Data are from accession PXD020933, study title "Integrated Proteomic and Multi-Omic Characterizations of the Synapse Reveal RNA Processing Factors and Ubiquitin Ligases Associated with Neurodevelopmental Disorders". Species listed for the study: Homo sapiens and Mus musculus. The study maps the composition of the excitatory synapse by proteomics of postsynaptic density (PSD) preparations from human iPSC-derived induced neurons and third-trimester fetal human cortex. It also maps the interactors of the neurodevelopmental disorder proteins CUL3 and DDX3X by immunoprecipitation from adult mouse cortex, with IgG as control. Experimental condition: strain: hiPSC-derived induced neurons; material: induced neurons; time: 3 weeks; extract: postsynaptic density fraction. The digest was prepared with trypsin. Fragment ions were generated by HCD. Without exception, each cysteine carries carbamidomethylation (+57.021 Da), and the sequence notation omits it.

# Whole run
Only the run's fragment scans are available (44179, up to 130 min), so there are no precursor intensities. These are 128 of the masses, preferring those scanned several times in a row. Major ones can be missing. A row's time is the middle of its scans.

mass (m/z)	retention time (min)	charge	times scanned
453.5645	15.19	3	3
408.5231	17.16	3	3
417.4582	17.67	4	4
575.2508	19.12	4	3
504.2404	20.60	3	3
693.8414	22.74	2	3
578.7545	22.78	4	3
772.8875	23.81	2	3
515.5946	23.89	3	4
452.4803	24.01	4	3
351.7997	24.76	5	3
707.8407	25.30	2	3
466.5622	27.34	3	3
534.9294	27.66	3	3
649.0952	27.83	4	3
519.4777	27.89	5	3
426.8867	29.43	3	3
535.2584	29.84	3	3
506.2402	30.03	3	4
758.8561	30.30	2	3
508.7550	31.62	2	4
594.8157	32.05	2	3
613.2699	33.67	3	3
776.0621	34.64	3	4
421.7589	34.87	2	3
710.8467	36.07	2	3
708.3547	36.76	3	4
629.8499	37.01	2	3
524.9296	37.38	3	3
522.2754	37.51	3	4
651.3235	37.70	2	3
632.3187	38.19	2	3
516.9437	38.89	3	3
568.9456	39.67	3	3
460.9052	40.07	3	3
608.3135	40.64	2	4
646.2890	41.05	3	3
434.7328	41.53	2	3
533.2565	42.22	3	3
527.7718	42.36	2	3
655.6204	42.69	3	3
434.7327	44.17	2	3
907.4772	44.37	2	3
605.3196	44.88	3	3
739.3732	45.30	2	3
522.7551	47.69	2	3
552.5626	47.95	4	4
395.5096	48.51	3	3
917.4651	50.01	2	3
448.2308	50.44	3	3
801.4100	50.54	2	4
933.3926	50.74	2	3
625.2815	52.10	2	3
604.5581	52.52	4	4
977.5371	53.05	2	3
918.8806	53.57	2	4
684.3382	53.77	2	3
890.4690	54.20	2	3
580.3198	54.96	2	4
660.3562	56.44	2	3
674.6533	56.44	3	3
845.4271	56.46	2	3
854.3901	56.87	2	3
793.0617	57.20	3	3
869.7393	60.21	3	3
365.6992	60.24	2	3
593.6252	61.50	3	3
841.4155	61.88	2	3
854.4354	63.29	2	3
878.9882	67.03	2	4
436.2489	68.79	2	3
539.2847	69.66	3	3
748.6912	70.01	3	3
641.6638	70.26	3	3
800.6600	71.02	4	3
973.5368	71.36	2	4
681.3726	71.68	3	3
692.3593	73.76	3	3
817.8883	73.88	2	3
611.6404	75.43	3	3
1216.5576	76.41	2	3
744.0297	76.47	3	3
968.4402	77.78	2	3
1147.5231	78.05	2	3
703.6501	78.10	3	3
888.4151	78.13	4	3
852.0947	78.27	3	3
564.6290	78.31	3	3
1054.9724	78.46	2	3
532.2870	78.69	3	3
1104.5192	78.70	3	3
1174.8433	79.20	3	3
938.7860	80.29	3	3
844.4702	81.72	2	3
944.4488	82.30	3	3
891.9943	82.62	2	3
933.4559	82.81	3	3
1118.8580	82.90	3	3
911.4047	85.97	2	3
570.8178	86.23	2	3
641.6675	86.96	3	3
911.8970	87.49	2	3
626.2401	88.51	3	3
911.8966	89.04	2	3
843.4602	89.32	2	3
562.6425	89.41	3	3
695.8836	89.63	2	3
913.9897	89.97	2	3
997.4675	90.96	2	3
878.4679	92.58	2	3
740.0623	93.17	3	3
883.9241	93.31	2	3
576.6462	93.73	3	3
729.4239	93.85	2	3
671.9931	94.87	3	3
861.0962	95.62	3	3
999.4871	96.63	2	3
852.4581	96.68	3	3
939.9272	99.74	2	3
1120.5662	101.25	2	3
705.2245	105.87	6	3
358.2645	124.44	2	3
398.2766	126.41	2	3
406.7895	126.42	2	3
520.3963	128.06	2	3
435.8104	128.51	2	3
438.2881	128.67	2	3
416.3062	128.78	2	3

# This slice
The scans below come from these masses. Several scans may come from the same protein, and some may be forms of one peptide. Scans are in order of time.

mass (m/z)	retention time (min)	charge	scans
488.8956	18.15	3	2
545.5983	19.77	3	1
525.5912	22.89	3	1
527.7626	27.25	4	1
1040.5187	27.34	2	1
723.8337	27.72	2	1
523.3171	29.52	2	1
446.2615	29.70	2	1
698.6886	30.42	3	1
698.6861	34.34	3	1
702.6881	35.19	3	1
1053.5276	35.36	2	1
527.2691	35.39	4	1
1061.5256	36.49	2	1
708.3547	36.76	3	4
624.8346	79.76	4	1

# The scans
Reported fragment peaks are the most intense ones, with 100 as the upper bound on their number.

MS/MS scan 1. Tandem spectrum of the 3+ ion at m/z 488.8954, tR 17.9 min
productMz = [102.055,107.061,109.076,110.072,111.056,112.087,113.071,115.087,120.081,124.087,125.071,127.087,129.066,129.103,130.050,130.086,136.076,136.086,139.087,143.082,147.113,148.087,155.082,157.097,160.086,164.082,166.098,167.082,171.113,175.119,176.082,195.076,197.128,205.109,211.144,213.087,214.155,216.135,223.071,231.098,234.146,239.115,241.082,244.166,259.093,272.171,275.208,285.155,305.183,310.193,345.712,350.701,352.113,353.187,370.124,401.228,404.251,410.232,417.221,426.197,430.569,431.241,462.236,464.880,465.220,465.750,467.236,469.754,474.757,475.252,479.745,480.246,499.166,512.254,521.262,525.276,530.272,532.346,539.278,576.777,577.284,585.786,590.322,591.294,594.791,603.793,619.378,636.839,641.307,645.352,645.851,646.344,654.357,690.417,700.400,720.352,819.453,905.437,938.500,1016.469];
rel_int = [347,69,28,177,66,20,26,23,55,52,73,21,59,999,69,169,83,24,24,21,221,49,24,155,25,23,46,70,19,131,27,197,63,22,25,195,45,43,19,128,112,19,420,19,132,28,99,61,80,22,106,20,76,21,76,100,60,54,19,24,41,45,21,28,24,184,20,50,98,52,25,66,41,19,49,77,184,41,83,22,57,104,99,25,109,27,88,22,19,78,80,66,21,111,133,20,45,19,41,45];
Fragment annotation:
  102.055 a1
  129.103 y1-H2O
  130.086 y1-NH3
  147.113 y1
  216.135 y2-H2O
  231.098 a2
  234.146 y2
  241.082 b2-H2O
  259.093 b2
  305.183 y3
  310.193 y6 2+
  345.712 y7 2+
  370.124 b3-H2O
  401.228 y8-H2O 2+
  404.251 y4
  410.232 y8 2+
  465.750 y9-H2O 2+
  474.757 y9 2+
  499.166 b4-H2O
  530.272 y10-H2O 2+
  532.346 y5
  539.278 y10 2+
  594.791 y11-H2O 2+
  603.793 y11 2+
  619.378 y6
  690.417 y7
  819.453 y8
First choice: EEEEEEASKVASK (near certain)
Protein: Alpha-internexin (INA, Q16352)

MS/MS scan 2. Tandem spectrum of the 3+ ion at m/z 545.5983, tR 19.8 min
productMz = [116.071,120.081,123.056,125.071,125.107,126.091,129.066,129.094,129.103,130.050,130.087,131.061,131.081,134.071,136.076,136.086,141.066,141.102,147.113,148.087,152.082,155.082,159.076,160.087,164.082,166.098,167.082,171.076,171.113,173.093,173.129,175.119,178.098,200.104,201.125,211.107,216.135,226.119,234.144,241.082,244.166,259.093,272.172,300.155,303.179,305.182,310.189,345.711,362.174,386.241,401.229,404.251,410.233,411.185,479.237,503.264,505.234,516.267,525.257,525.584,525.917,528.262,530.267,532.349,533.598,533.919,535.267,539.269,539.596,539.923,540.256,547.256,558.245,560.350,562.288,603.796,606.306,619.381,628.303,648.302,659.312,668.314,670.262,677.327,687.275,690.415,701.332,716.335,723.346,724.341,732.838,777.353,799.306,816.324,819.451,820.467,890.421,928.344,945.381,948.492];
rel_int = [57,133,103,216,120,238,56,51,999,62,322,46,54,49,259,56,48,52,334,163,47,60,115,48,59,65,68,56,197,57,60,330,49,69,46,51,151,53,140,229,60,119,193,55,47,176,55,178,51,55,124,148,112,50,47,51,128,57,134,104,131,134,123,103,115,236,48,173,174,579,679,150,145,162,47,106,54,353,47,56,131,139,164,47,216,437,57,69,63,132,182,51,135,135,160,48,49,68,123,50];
Compared with scan 1, the neutral mass is about 170.11 Da heavier. Recurring here: that scan's y6, y6 2+, y7, y7 2+, y8, y8 2+, y10 2+ and y11 2+.
Fragment annotation:
  129.103 y1-H2O
  130.087 y1-NH3
  131.081 AS-CO internal
  141.066 AS-H2O internal
  147.113 y1
  159.076 AS internal
  171.113 b1
  216.135 y2-H2O
  234.144 y2
  241.082 EE-H2O internal
  259.093 EE internal
  300.155 b2
  305.182 y3
  310.189 y6 2+
  345.711 y7 2+
  386.241 y4-H2O
  401.229 y8-H2O 2+
  404.251 y4
  410.233 y8 2+
  411.185 b3-H2O
  530.267 y10-H2O 2+
  532.349 y5
  539.269 y10 2+
  539.596 parent-H2O 3+
  539.923 parent-NH3 3+
  540.256 parent-NH3 3+ 13C
  558.245 b4
  603.796 y11 2+
  619.381 y6
  659.312 y12-H2O 2+
  668.314 y12 2+
  670.262 b5-NH3
  687.275 b5
  690.415 y7
  701.332 b12 2+
  732.838 y13 2+
  799.306 b6-NH3
  816.324 b6
  819.451 y8
  928.344 b7-NH3
  945.381 b7
  948.492 y9
First choice: [Acetyl]-KEEEEEEASKVASK (very likely)
Protein: Alpha-internexin (INA, Q16352)

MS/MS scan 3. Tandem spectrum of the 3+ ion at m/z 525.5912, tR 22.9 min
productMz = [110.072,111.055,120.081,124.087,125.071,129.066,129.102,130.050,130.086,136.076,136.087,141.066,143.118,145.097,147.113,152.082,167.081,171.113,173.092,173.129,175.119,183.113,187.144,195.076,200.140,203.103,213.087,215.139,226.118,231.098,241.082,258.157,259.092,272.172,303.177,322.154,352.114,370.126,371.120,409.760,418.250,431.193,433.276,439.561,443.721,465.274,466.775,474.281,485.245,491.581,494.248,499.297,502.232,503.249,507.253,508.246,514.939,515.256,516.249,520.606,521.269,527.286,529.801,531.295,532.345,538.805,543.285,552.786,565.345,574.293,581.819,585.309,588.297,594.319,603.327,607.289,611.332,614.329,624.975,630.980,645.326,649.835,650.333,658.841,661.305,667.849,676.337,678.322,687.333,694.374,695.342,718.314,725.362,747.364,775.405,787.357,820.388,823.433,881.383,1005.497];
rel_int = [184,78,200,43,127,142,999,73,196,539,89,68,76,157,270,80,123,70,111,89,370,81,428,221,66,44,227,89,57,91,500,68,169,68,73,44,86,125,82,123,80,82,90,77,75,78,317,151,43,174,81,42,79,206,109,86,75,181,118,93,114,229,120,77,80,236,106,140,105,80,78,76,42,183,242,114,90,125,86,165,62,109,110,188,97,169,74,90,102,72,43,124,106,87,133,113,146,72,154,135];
Relative to scan 1, the neutral mass is about 110.09 Da heavier. The peaks in common include that scan's b2 and y1. Shifted by that mass, divided by the ion's charge: scan 1's y11 2+ to 658.841 (y12 2+ here).
Fragment annotation:
  129.102 y1-H2O
  130.086 y1-NH3
  147.113 y1
  231.098 a2
  241.082 b2-H2O
  259.092 b2
  352.114 b3-H2O
  370.126 b3
  409.760 y8 2+
  433.276 y4
  439.561 y12 3+
  465.274 y9-H2O 2+
  474.281 y9 2+
  529.801 y10-H2O 2+
  532.345 y5
  538.805 y10 2+
  594.319 y11-H2O 2+
  603.327 y11 2+
  649.835 y12-H2O 2+
  650.333 y12-NH3 2+
  658.841 y12 2+
First choice: EEE[Dehydrated]EEEASKVASKK (toss-up); alternatively EEEE[Dehydrated]EEASKVASKK (long shot); alternatively EEEEE[Dehydrated]EASKVASKK (long shot); alternatively EEEEEE[Dehydrated]ASKVASKK (long shot)
Too few site-determining ions to place the modification firmly.
Protein: Alpha-internexin (INA, Q16352)

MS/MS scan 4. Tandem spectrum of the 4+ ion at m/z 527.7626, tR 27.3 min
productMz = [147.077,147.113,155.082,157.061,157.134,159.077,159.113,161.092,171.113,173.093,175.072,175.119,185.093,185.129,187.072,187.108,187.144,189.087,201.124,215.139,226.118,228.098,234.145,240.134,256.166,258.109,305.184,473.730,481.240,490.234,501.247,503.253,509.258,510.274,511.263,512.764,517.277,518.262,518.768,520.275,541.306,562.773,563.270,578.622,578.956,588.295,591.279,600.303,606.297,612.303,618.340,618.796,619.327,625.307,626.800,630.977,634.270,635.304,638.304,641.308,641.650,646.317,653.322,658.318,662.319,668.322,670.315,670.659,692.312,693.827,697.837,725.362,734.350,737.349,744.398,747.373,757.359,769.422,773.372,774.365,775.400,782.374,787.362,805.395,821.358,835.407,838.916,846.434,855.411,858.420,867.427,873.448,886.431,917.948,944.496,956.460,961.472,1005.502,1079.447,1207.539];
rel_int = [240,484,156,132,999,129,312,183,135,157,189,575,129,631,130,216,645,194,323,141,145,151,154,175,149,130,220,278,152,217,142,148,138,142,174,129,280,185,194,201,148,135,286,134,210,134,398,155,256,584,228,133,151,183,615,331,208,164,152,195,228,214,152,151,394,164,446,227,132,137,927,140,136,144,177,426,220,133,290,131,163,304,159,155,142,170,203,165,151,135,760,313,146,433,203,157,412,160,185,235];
Fragment annotation:
  147.113 y1
  159.113 a2
  187.108 b2
  234.145 y2
  305.184 y3
  481.240 y17 4+
  563.270 y5
  578.622 y15 3+
  578.956 y15 3+ 13C
  612.303 y16 3+
  641.308 y17 3+
  668.322 y11 2+
  670.315 y18 3+
  692.312 y6
  782.374 y13 2+
  821.358 y7
  838.916 y14 2+
  858.420 y15-H2O 2+
  867.427 y15 2+
  917.948 y16 2+
  961.472 y17 2+
  1079.447 y9
  1207.539 y10
First choice: VSSTGLS[Formyl]LKKEEEEEEASK (likely); alternatively VSSTGLSLK[Formyl]KEEEEEEASK (long shot)
Too few site-determining ions to place the modification firmly.
Protein: Alpha-internexin (INA, Q16352)

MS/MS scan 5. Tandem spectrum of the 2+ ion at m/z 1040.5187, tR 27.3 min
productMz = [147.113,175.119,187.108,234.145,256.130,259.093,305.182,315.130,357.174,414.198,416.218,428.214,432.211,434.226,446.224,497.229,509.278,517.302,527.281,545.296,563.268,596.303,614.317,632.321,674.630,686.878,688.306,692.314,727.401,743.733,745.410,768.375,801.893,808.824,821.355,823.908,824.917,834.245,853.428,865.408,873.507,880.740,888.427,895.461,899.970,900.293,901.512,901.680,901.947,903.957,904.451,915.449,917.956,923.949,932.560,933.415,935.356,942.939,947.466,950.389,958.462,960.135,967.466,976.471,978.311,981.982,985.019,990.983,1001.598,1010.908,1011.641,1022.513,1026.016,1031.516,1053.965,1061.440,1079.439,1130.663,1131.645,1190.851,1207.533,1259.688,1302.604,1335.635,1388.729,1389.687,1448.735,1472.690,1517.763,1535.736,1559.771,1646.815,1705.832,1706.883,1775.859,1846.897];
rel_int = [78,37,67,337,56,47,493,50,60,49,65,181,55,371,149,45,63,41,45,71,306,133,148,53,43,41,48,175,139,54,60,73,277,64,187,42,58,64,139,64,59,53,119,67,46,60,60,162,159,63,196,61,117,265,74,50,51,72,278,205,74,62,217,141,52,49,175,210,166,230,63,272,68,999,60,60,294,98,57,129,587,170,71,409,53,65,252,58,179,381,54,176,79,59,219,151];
Fragment annotation:
  147.113 y1
  187.108 b2
  234.145 y2
  256.130 b3-H2O
  259.093 EE internal
  305.182 y3
  357.174 b4-H2O
  414.198 b5-H2O
  416.218 y4-H2O
  432.211 b5
  434.226 y4
  517.302 a6
  527.281 b6-H2O
  545.296 b6
  563.268 y5
  614.317 b7-H2O
  632.321 b7
  692.314 y6
  727.401 b8-H2O
  745.410 b8
  768.375 y13 2+
  821.355 y7
  823.908 b15 2+
  824.917 y14 2+
  853.428 y15 2+
  873.507 b9
  888.427 b16 2+
  903.957 y16 2+
  923.949 b17 2+
  947.466 y17 2+
  950.389 y8
  958.462 b18-H2O 2+
  967.466 b18 2+
  981.982 y18-H2O 2+
  990.983 y18 2+
  1001.598 b10
  1031.516 parent-H2O 2+
  1061.440 y9-H2O
  1079.439 y9
  1207.533 y10
  1259.688 b12
  1335.635 y11
  1388.729 b13
  1517.763 b14
  1535.736 y13
  1646.815 b15
  1705.832 y15
  1775.859 b16
  1846.897 b17
First choice: VSSTGLSLKKEEEEEEASK (near certain)
Protein: Alpha-internexin (INA, Q16352)

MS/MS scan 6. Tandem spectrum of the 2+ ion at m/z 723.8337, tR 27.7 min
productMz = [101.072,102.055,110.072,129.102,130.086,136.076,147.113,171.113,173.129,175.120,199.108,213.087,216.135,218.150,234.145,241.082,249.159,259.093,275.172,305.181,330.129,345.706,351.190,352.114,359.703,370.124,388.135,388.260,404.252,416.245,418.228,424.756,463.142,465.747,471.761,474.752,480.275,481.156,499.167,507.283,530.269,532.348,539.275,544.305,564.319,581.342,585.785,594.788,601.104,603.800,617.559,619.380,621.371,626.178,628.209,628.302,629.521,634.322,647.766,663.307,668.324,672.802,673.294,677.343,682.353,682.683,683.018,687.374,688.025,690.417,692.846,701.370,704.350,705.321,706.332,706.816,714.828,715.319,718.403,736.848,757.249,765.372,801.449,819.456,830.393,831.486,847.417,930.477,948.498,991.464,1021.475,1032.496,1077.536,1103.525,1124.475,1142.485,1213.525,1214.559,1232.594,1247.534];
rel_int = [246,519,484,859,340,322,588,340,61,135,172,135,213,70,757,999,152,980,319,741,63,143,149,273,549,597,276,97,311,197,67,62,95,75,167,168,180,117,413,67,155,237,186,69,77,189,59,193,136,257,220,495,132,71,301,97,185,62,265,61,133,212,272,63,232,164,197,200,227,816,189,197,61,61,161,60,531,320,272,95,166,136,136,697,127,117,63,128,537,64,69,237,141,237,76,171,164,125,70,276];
Against scan 1, this peptide measures about 18.01 Da lighter. Shared peaks include that scan's y4, y5, y6, y7, y7 2+, y8, y9 2+ and y10 2+. Shifted by that mass, divided by the ion's charge: scan 1's y11 2+ to 594.788.
Fragment annotation:
  102.055 a1
  129.102 y1-H2O
  130.086 y1-NH3
  147.113 y1
  171.113 VA internal
  216.135 y2-H2O
  234.145 y2
  241.082 b2-H2O
  259.093 b2
  305.181 y3
  330.129 EEA internal
  345.706 y7 2+
  352.114 b3-H2O
  370.124 b3
  388.135 EEE internal
  404.252 y4
  465.747 y9-H2O 2+
  474.752 y9 2+
  481.156 b4-H2O
  499.167 b4
  530.269 y10-H2O 2+
  532.348 y5
  539.275 y10 2+
  585.785 y11-H2O 2+
  594.788 y11 2+
  619.380 y6
  628.209 b5
  690.417 y7
  714.828 parent-H2O 2+
  715.319 parent-NH3 2+
  757.249 b6
  801.449 y8-H2O
  819.456 y8
  930.477 y9-H2O
  948.498 y9
  1077.536 y10
  1124.475 b10-H2O
  1142.485 b10
  1213.525 b11
First choice: EEE[Dehydrated]EEEASKVASK (likely); alternatively E[Dehydrated]EEEEEASKVASK (long shot)
Too few site-determining ions to place the modification firmly.
Protein: Alpha-internexin (INA, Q16352)

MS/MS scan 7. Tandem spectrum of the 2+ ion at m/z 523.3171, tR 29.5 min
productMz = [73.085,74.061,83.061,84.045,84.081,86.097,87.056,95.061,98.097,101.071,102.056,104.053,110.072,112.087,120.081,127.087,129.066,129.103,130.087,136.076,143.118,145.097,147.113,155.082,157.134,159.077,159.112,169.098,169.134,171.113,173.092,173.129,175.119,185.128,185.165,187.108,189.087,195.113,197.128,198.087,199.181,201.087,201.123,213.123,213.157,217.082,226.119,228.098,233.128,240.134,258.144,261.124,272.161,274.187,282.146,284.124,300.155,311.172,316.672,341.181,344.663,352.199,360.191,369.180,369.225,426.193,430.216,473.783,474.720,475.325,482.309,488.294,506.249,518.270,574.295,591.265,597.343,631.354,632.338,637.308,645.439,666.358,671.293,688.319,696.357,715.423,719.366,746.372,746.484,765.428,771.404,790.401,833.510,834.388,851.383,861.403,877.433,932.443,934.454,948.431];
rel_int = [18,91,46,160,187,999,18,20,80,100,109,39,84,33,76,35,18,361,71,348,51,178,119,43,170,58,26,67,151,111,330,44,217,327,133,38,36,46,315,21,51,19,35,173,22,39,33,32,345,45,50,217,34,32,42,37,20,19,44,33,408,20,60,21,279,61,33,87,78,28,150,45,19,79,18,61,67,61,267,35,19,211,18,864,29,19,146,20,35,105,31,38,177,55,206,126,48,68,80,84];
Fragment annotation:
  74.061 imm(T)
  84.081 imm(K-NH3)
  86.097 imm(L/I)
  98.097 a1
  129.103 y1-H2O
  130.087 y1-NH3
  147.113 y1
  185.128 a2
  195.113 b2-H2O
  213.123 b2
  272.161 a3
  282.146 b3-H2O
  300.155 b3
  475.325 y4
  746.484 y7
  833.510 y8
First choice: [Delta:H(2)C(2)]-VSSTGLSLKK (long shot)
Protein: Alpha-internexin (INA, Q16352), if the peptide is right

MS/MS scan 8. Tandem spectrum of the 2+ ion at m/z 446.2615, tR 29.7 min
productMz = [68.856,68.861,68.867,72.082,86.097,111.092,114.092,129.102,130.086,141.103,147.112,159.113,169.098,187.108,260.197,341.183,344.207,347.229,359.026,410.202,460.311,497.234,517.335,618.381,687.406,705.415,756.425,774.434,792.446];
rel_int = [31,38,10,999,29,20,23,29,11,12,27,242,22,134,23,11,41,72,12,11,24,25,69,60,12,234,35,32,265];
Relative to scan 5, the neutral mass is about 1188.51 Da lighter. Recurring here: scan 5's b2 and y1. Shifted by that mass: scan 5's y13 to 347.229 (y3 here).
Fragment annotation:
  72.082 imm(V)
  86.097 imm(L/I)
  129.102 y1-H2O
  130.086 y1-NH3
  147.112 y1
  159.113 a2
  169.098 b2-H2O
  187.108 b2
  260.197 y2
  344.207 y7-H2O 2+
  347.229 y3
  460.311 y4
  517.335 y5
  618.381 y6
  687.406 y7-H2O
  705.415 y7
  774.434 y8-H2O
  792.446 y8
First choice: VSSTGLSLK (near certain)
Protein: Alpha-internexin (INA, Q16352)

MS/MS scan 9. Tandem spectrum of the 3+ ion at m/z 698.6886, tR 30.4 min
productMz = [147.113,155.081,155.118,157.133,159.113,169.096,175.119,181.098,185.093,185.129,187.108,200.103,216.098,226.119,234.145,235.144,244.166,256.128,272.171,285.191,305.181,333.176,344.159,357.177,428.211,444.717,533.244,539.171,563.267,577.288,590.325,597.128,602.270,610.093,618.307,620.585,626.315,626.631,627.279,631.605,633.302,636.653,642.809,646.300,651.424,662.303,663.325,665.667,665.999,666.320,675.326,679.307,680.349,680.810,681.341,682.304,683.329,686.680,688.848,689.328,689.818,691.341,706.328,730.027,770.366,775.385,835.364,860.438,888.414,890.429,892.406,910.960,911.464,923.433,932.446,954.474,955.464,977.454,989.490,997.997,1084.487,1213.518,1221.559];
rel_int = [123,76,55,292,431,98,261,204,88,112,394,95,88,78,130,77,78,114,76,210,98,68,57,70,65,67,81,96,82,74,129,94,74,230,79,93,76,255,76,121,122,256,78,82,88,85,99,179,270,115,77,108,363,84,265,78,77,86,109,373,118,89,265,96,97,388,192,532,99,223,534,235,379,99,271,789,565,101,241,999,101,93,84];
Fragment annotation:
  147.113 y1
  159.113 a2
  169.096 b2-H2O
  187.108 b2
  234.145 y2
  256.128 b3-H2O
  305.181 y3
  357.177 b4-H2O
  563.267 y5
  602.270 y10-H2O 2+
  636.653 y17 3+
  665.667 y18 3+
  665.999 y18 3+ 13C
  666.320 y11-H2O 2+
  675.326 y11 2+
  706.328 y6
  775.385 y13 2+
  835.364 y7
  860.438 y15 2+
  910.960 y16 2+
  911.464 y16 2+ 13C
  954.474 y17 2+
  989.490 y18-NH3 2+
  997.997 y18 2+
  1221.559 y10
First choice: VSSTGLSLKKEEEE[Methyl]EEASK (toss-up); alternatively VSSTGLSLKKEEEEEE[Methyl]ASK (long shot); alternatively VSSTGLSLKKEEEEE[Methyl]EASK (long shot)
Too few site-determining ions to place the modification firmly.
Protein: Alpha-internexin (INA, Q16352)

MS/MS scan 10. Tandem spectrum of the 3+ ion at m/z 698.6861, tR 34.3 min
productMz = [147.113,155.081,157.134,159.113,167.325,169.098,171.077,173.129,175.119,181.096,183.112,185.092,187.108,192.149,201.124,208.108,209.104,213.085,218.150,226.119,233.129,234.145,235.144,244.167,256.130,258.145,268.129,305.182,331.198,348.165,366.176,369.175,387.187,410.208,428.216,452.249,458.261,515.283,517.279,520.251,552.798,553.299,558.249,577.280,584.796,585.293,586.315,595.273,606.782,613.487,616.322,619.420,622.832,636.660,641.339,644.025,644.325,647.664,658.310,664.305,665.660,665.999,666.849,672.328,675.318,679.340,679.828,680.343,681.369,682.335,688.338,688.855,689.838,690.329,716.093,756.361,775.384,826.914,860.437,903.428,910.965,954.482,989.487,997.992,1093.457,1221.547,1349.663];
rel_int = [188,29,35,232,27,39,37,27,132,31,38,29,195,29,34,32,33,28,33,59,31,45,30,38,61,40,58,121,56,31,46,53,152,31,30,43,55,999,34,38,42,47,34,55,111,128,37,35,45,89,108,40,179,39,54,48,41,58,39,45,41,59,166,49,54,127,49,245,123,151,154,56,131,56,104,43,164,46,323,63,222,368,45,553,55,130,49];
Fragment annotation:
  147.113 y1
  159.113 a2
  169.098 b2-H2O
  187.108 b2
  234.145 y2
  256.130 b3-H2O
  258.145 GLS internal
  305.182 y3
  369.175 KEE-H2O internal
  387.187 KEE internal
  515.283 KKEE internal
  577.280 y5
  665.660 y18 3+
  665.999 y18 3+ 13C
  675.318 y11 2+
  775.384 y13 2+
  860.437 y15 2+
  910.965 y16 2+
  954.482 y17 2+
  989.487 y18-NH3 2+
  997.992 y18 2+
  1093.457 y9
  1221.547 y10
First choice: VSSTGLSLKKEEEEEE[Methyl]ASK (toss-up); alternatively VSSTGLSLKKEEEEE[Methyl]EASK (toss-up)
Too few site-determining ions to place the modification firmly.
Protein: Alpha-internexin (INA, Q16352), if the peptide is right

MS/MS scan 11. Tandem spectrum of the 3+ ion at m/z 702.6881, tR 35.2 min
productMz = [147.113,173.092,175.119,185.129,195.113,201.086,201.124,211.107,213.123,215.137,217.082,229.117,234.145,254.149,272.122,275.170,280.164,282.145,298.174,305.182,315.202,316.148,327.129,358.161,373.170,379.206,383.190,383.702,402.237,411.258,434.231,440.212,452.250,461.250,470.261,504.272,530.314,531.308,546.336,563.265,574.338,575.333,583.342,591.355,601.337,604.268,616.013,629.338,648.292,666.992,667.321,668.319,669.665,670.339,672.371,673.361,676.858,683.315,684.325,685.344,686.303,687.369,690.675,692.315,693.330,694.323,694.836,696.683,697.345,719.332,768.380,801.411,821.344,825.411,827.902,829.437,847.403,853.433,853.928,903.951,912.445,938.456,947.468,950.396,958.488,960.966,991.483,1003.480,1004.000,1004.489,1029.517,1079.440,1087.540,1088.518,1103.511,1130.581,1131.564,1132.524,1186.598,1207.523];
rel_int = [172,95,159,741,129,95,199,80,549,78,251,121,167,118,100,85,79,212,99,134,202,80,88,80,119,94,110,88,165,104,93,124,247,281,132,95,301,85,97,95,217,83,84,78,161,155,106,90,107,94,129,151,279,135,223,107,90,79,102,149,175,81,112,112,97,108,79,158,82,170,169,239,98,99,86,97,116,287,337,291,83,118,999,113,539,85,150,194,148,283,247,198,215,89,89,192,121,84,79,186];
Compared with scan 5, the neutral mass is about 26.02 Da heavier. The peaks in common include scan 5's y7, y8, y9, y10, y13 2+, y15 2+, y16 2+ and y17 2+. Moved by the same mass: scan 5's b2 to 213.123.
Fragment annotation:
  147.113 y1
  185.129 a2
  195.113 b2-H2O
  213.123 b2
  234.145 y2
  282.145 b3-H2O
  305.182 y3
  383.190 b4-H2O
  434.231 y4
  440.212 b5-H2O
  563.265 y5
  604.268 y10 2+
  668.319 y11 2+
  692.315 y6
  696.683 parent-H2O 3+
  768.380 y13 2+
  821.344 y7
  827.902 b15-H2O 2+
  853.433 y15 2+
  853.928 y15 2+ 13C
  903.951 y16 2+
  938.456 y17-H2O 2+
  947.468 y17 2+
  950.396 y8
  1079.440 y9
  1207.523 y10
First choice: [Delta:H(2)C(2)]-VSSTGLSLKKEEEEEEASK (likely)
Protein: Alpha-internexin (INA, Q16352), if the peptide is right

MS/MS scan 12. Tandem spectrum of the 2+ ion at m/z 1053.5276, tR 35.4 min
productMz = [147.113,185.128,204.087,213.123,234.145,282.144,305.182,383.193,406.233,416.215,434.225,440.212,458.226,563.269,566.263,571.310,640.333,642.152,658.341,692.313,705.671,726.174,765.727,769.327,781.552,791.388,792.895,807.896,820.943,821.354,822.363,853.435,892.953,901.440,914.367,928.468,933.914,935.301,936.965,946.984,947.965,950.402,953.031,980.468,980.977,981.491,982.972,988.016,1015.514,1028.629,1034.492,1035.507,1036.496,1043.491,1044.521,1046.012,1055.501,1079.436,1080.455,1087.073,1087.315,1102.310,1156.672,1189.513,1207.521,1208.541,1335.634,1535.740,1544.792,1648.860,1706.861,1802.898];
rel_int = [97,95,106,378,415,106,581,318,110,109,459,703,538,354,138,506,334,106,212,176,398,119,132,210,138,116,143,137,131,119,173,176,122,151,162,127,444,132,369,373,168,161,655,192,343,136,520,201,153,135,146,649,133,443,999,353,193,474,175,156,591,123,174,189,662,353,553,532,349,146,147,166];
Relative to scan 5, the neutral mass is about 26.02 Da heavier. The peaks in common include scan 5's y6, y7, y8, y9, y10, y11, y13 and y15 2+. Moved by the same mass, divided by the ion's charge: scan 5's b2 to 213.123, b5 to 458.226, b6 to 571.310, b7 to 658.341, b16 2+ to 901.440.
Fragment annotation:
  147.113 y1
  185.128 a2
  213.123 b2
  234.145 y2
  282.144 b3-H2O
  305.182 y3
  383.193 b4-H2O
  416.215 y4-H2O
  434.225 y4
  440.212 b5-H2O
  458.226 b5
  563.269 y5
  571.310 b6
  640.333 b7-H2O
  658.341 b7
  692.313 y6
  821.354 y7
  853.435 y15 2+
  901.440 b16 2+
  936.965 b17 2+
  950.402 y8
  980.468 b18 2+
  980.977 b18 2+ 13C
  1044.521 parent-H2O 2+
  1079.436 y9
  1156.672 b11
  1189.513 y10-H2O
  1207.521 y10
  1335.634 y11
  1535.740 y13
First choice: [Delta:H(2)C(2)]-VSSTGLSLKKEEEEEEASK (very likely)
Protein: Alpha-internexin (INA, Q16352)

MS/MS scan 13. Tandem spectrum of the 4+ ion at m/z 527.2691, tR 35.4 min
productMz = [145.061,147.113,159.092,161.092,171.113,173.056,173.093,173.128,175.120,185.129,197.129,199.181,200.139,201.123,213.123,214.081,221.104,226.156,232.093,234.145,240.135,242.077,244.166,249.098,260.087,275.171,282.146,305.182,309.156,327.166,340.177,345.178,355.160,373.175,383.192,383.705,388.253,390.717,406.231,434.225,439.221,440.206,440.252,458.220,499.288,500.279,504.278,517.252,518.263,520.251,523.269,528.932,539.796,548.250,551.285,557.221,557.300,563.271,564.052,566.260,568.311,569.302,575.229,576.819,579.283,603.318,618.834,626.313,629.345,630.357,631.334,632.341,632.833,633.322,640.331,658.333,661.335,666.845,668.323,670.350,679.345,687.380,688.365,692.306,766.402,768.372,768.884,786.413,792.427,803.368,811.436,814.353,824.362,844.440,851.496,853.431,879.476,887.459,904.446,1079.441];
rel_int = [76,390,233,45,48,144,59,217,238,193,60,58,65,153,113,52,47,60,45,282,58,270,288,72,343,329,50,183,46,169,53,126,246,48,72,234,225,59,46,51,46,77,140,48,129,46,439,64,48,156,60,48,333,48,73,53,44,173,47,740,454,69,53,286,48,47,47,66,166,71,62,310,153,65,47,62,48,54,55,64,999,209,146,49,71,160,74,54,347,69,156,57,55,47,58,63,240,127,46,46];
Same neutral mass as scan 12, at another charge and at about the same time. Shared peaks include that scan's y1, y2, y3, y4, y5, y6, y9 and y15 2+.
Fragment annotation:
  147.113 y1
  185.129 a2
  213.123 b2
  234.145 y2
  282.146 b3-H2O
  305.182 y3
  383.192 b4-H2O
  434.225 y4
  440.206 b5-H2O
  458.220 b5
  563.271 y5
  640.331 b7-H2O
  658.333 b7
  668.323 y11 2+
  692.306 y6
  768.372 y13 2+
  853.431 y15 2+
  1079.441 y9
First choice: [Delta:H(2)C(2)]-VSSTGLSLKKEEEEEEASK (very likely)
Protein: Alpha-internexin (INA, Q16352)

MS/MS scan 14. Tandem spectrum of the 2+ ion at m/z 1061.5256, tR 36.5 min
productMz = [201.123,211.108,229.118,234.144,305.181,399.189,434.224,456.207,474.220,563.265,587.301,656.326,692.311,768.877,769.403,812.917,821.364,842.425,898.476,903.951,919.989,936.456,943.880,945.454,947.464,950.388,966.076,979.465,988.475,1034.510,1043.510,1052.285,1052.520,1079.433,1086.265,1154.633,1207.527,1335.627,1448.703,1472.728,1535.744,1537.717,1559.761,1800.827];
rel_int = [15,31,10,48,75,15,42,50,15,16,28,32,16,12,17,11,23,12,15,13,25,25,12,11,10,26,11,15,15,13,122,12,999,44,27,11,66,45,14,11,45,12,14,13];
Against scan 5, this peptide measures about 42.01 Da heavier. The peaks in common include scan 5's y7, y8, y9, y10, y11, y13, y16 2+ and y17 2+. Shifted by that mass, divided by the ion's charge: scan 5's b2 to 229.118, b5 to 474.220, b6 to 587.301, b14 to 1559.761, b18 2+ to 988.475.
Fragment annotation:
  201.123 a2
  211.108 b2-H2O
  229.118 b2
  234.144 y2
  305.181 y3
  399.189 b4-H2O
  434.224 y4
  456.207 b5-H2O
  474.220 b5
  563.265 y5
  587.301 b6
  656.326 b7-H2O
  692.311 y6
  769.403 b8-H2O
  821.364 y7
  898.476 b9-NH3
  903.951 y16 2+
  947.464 y17 2+
  950.388 y8
  979.465 b18-H2O 2+
  988.475 b18 2+
  1052.520 parent-H2O 2+
  1079.433 y9
  1154.633 b11-H2O
  1207.527 y10
  1335.627 y11
  1448.703 y12
  1535.744 y13
  1559.761 b14
  1800.827 b16-NH3
First choice: [Acetyl]-VSSTGLSLKKEEEEEEASK (very likely)
Protein: Alpha-internexin (INA, Q16352)

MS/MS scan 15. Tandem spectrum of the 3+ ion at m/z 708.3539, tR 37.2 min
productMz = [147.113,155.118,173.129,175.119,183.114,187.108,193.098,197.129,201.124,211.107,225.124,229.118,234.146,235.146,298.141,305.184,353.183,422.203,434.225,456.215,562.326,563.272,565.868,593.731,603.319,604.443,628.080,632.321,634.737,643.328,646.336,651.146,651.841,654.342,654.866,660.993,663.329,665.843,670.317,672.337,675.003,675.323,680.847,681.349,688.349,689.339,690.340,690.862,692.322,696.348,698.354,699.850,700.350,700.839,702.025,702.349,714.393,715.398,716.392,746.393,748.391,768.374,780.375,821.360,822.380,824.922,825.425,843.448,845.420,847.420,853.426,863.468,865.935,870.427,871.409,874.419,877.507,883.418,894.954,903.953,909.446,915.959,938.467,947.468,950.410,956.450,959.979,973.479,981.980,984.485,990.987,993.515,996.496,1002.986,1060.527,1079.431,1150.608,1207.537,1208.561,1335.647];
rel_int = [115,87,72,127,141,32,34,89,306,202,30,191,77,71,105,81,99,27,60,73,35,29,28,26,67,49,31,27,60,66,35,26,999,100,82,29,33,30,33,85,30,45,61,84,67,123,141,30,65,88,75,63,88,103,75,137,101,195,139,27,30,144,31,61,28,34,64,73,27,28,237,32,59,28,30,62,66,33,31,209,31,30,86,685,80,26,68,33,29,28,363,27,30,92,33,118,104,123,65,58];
Against scan 5, the neutral mass is about 43.02 Da heavier. Recurring here: scan 5's y10, y11, y13 2+, y14 2+, y15 2+, y16 2+, y17 2+ and y18 2+. Moved by the same mass, divided by the ion's charge: scan 5's b7 to 675.323, b15 2+ to 845.420.
Fragment annotation:
  147.113 y1
  173.129 LS-CO internal
  183.114 LS-H2O internal
  201.124 LS internal
  234.146 y2
  305.184 y3
  434.225 y4
  563.272 y5
  643.328 b12-NH3 2+
  651.841 b12 2+
  660.993 y18 3+
  675.323 b7
  692.322 y6
  702.349 parent-H2O 3+
  768.374 y13 2+
  821.360 y7
  824.922 y14 2+
  825.425 y14 2+ 13C
  845.420 b15 2+
  853.426 y15 2+
  894.954 y16-H2O 2+
  903.953 y16 2+
  938.467 y17-H2O 2+
  947.468 y17 2+
  950.410 y8
  981.980 y18-H2O 2+
  990.987 y18 2+
  1079.431 y9
  1207.537 y10
  1335.647 y11
First choice: [Carbamyl]-VSSTGLSLKKEEEEEEASK (very likely)
Protein: Alpha-internexin (INA, Q16352)

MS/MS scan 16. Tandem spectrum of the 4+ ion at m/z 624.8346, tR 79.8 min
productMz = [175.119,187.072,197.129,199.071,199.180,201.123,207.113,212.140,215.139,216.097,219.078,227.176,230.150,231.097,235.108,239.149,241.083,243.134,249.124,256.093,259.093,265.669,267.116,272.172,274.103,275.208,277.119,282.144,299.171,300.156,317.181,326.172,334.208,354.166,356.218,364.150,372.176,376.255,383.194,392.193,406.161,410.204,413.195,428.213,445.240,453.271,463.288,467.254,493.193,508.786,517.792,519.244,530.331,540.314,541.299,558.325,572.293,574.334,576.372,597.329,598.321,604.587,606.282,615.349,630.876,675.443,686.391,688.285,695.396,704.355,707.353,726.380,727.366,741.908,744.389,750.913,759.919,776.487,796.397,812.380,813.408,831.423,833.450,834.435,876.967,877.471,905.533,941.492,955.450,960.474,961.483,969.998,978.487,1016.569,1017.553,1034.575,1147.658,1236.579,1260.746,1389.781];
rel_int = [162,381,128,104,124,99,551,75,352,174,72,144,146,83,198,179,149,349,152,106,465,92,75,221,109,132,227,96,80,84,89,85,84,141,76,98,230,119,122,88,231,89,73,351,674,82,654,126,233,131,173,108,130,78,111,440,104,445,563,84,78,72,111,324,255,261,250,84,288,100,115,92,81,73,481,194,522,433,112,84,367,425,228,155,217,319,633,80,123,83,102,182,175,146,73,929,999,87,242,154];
Fragment annotation:
  187.072 GE internal
  199.180 IL-CO internal
  201.123 TV internal
  207.113 SF-CO internal
  212.140 b2-H2O
  215.139 EI-CO internal
  216.097 SQ internal
  227.176 IL internal
  230.150 b2
  231.097 ET internal
  235.108 SF internal
  241.083 EE-H2O internal
  243.134 EI internal
  249.124 FE-CO internal
  256.093 GES-H2O internal
  259.093 EE internal
  274.103 GES internal
  275.208 y2
  277.119 FE internal
  299.171 b3-H2O
  300.156 b3-NH3
  317.181 b3
  354.166 EEI-H2O internal
  356.218 EIL internal
  364.150 ESF internal
  372.176 EEI internal
  376.255 y3
  406.161 FEE internal
  428.213 b4-NH3
  445.240 b4
  453.271 y8 2+
  463.288 y4
  493.193 ESFE internal
  508.786 y9-H2O 2+
  517.792 y9 2+
  519.244 FEEI internal
  530.331 a5
  540.314 b5-H2O
  541.299 b5-NH3
  558.325 b5
  574.334 y10 2+
  576.372 y5
  597.329 b6-H2O
  598.321 b6-NH3
  615.349 b6
  630.876 y11 2+
  675.443 y6
  686.391 y12-H2O 2+
  695.396 y12 2+
  726.380 b7-H2O
  727.366 b7-NH3
  744.389 b7
  750.913 y13-H2O 2+
  759.919 y13 2+
  776.487 y7
  796.397 b14 2+
  813.408 b8-H2O
  831.423 b8
  833.450 y14 2+
  876.967 y15 2+
  877.471 y15 2+ 13C
  905.533 y8
  941.492 y16 2+
  960.474 b9-H2O
  961.483 y17-NH3 2+
  969.998 y17 2+
  978.487 b9
  1016.569 y9-H2O
  1017.553 y9-NH3
  1034.575 y9
  1147.658 y10
  1236.579 b11
  1260.746 y11
  1389.781 y12
First choice: KTSQIGESFEEILEETVISTKK (near certain)
Protein: Alpha-internexin (INA, Q16352)

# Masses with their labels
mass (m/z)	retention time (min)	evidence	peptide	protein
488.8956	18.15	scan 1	EEEEEEASKVASK	INA
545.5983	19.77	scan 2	[Acetyl]-KEEEEEEASKVASK	INA
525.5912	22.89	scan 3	EEE[Dehydrated]EEEASKVASKK (site uncertain)	INA
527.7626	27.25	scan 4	VSSTGLS[Formyl]LKKEEEEEEASK (site uncertain)	INA
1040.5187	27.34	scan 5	VSSTGLSLKKEEEEEEASK	INA
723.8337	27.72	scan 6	EEE[Dehydrated]EEEASKVASK (site uncertain)	INA
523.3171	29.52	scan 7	[Delta:H(2)C(2)]-VSSTGLSLKK (only a guess)	INA, if the peptide is right
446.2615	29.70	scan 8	VSSTGLSLK	INA
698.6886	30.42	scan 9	VSSTGLSLKKEEEE[Methyl]EEASK (site uncertain)	INA
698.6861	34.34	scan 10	VSSTGLSLKKEEEEEE[Methyl]ASK (only a guess)	INA, if the peptide is right
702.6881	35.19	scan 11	[Delta:H(2)C(2)]-VSSTGLSLKKEEEEEEASK (uncertain)	INA, if the peptide is right
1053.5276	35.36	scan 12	[Delta:H(2)C(2)]-VSSTGLSLKKEEEEEEASK	INA
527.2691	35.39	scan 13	[Delta:H(2)C(2)]-VSSTGLSLKKEEEEEEASK	INA
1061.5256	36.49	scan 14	[Acetyl]-VSSTGLSLKKEEEEEEASK	INA
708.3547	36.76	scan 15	[Carbamyl]-VSSTGLSLKKEEEEEEASK	INA
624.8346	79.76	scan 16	KTSQIGESFEEILEETVISTKK	INA

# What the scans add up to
- Scans 1, 2, 3, 4, 5, 6, 8, 9, 12, 13, 14, 15 and 16: 6 peptides of Alpha-internexin (INA, Q16352). These scans cover residues 439-483 of its 499 residues. Scans 7, 10 and 11 may belong here too.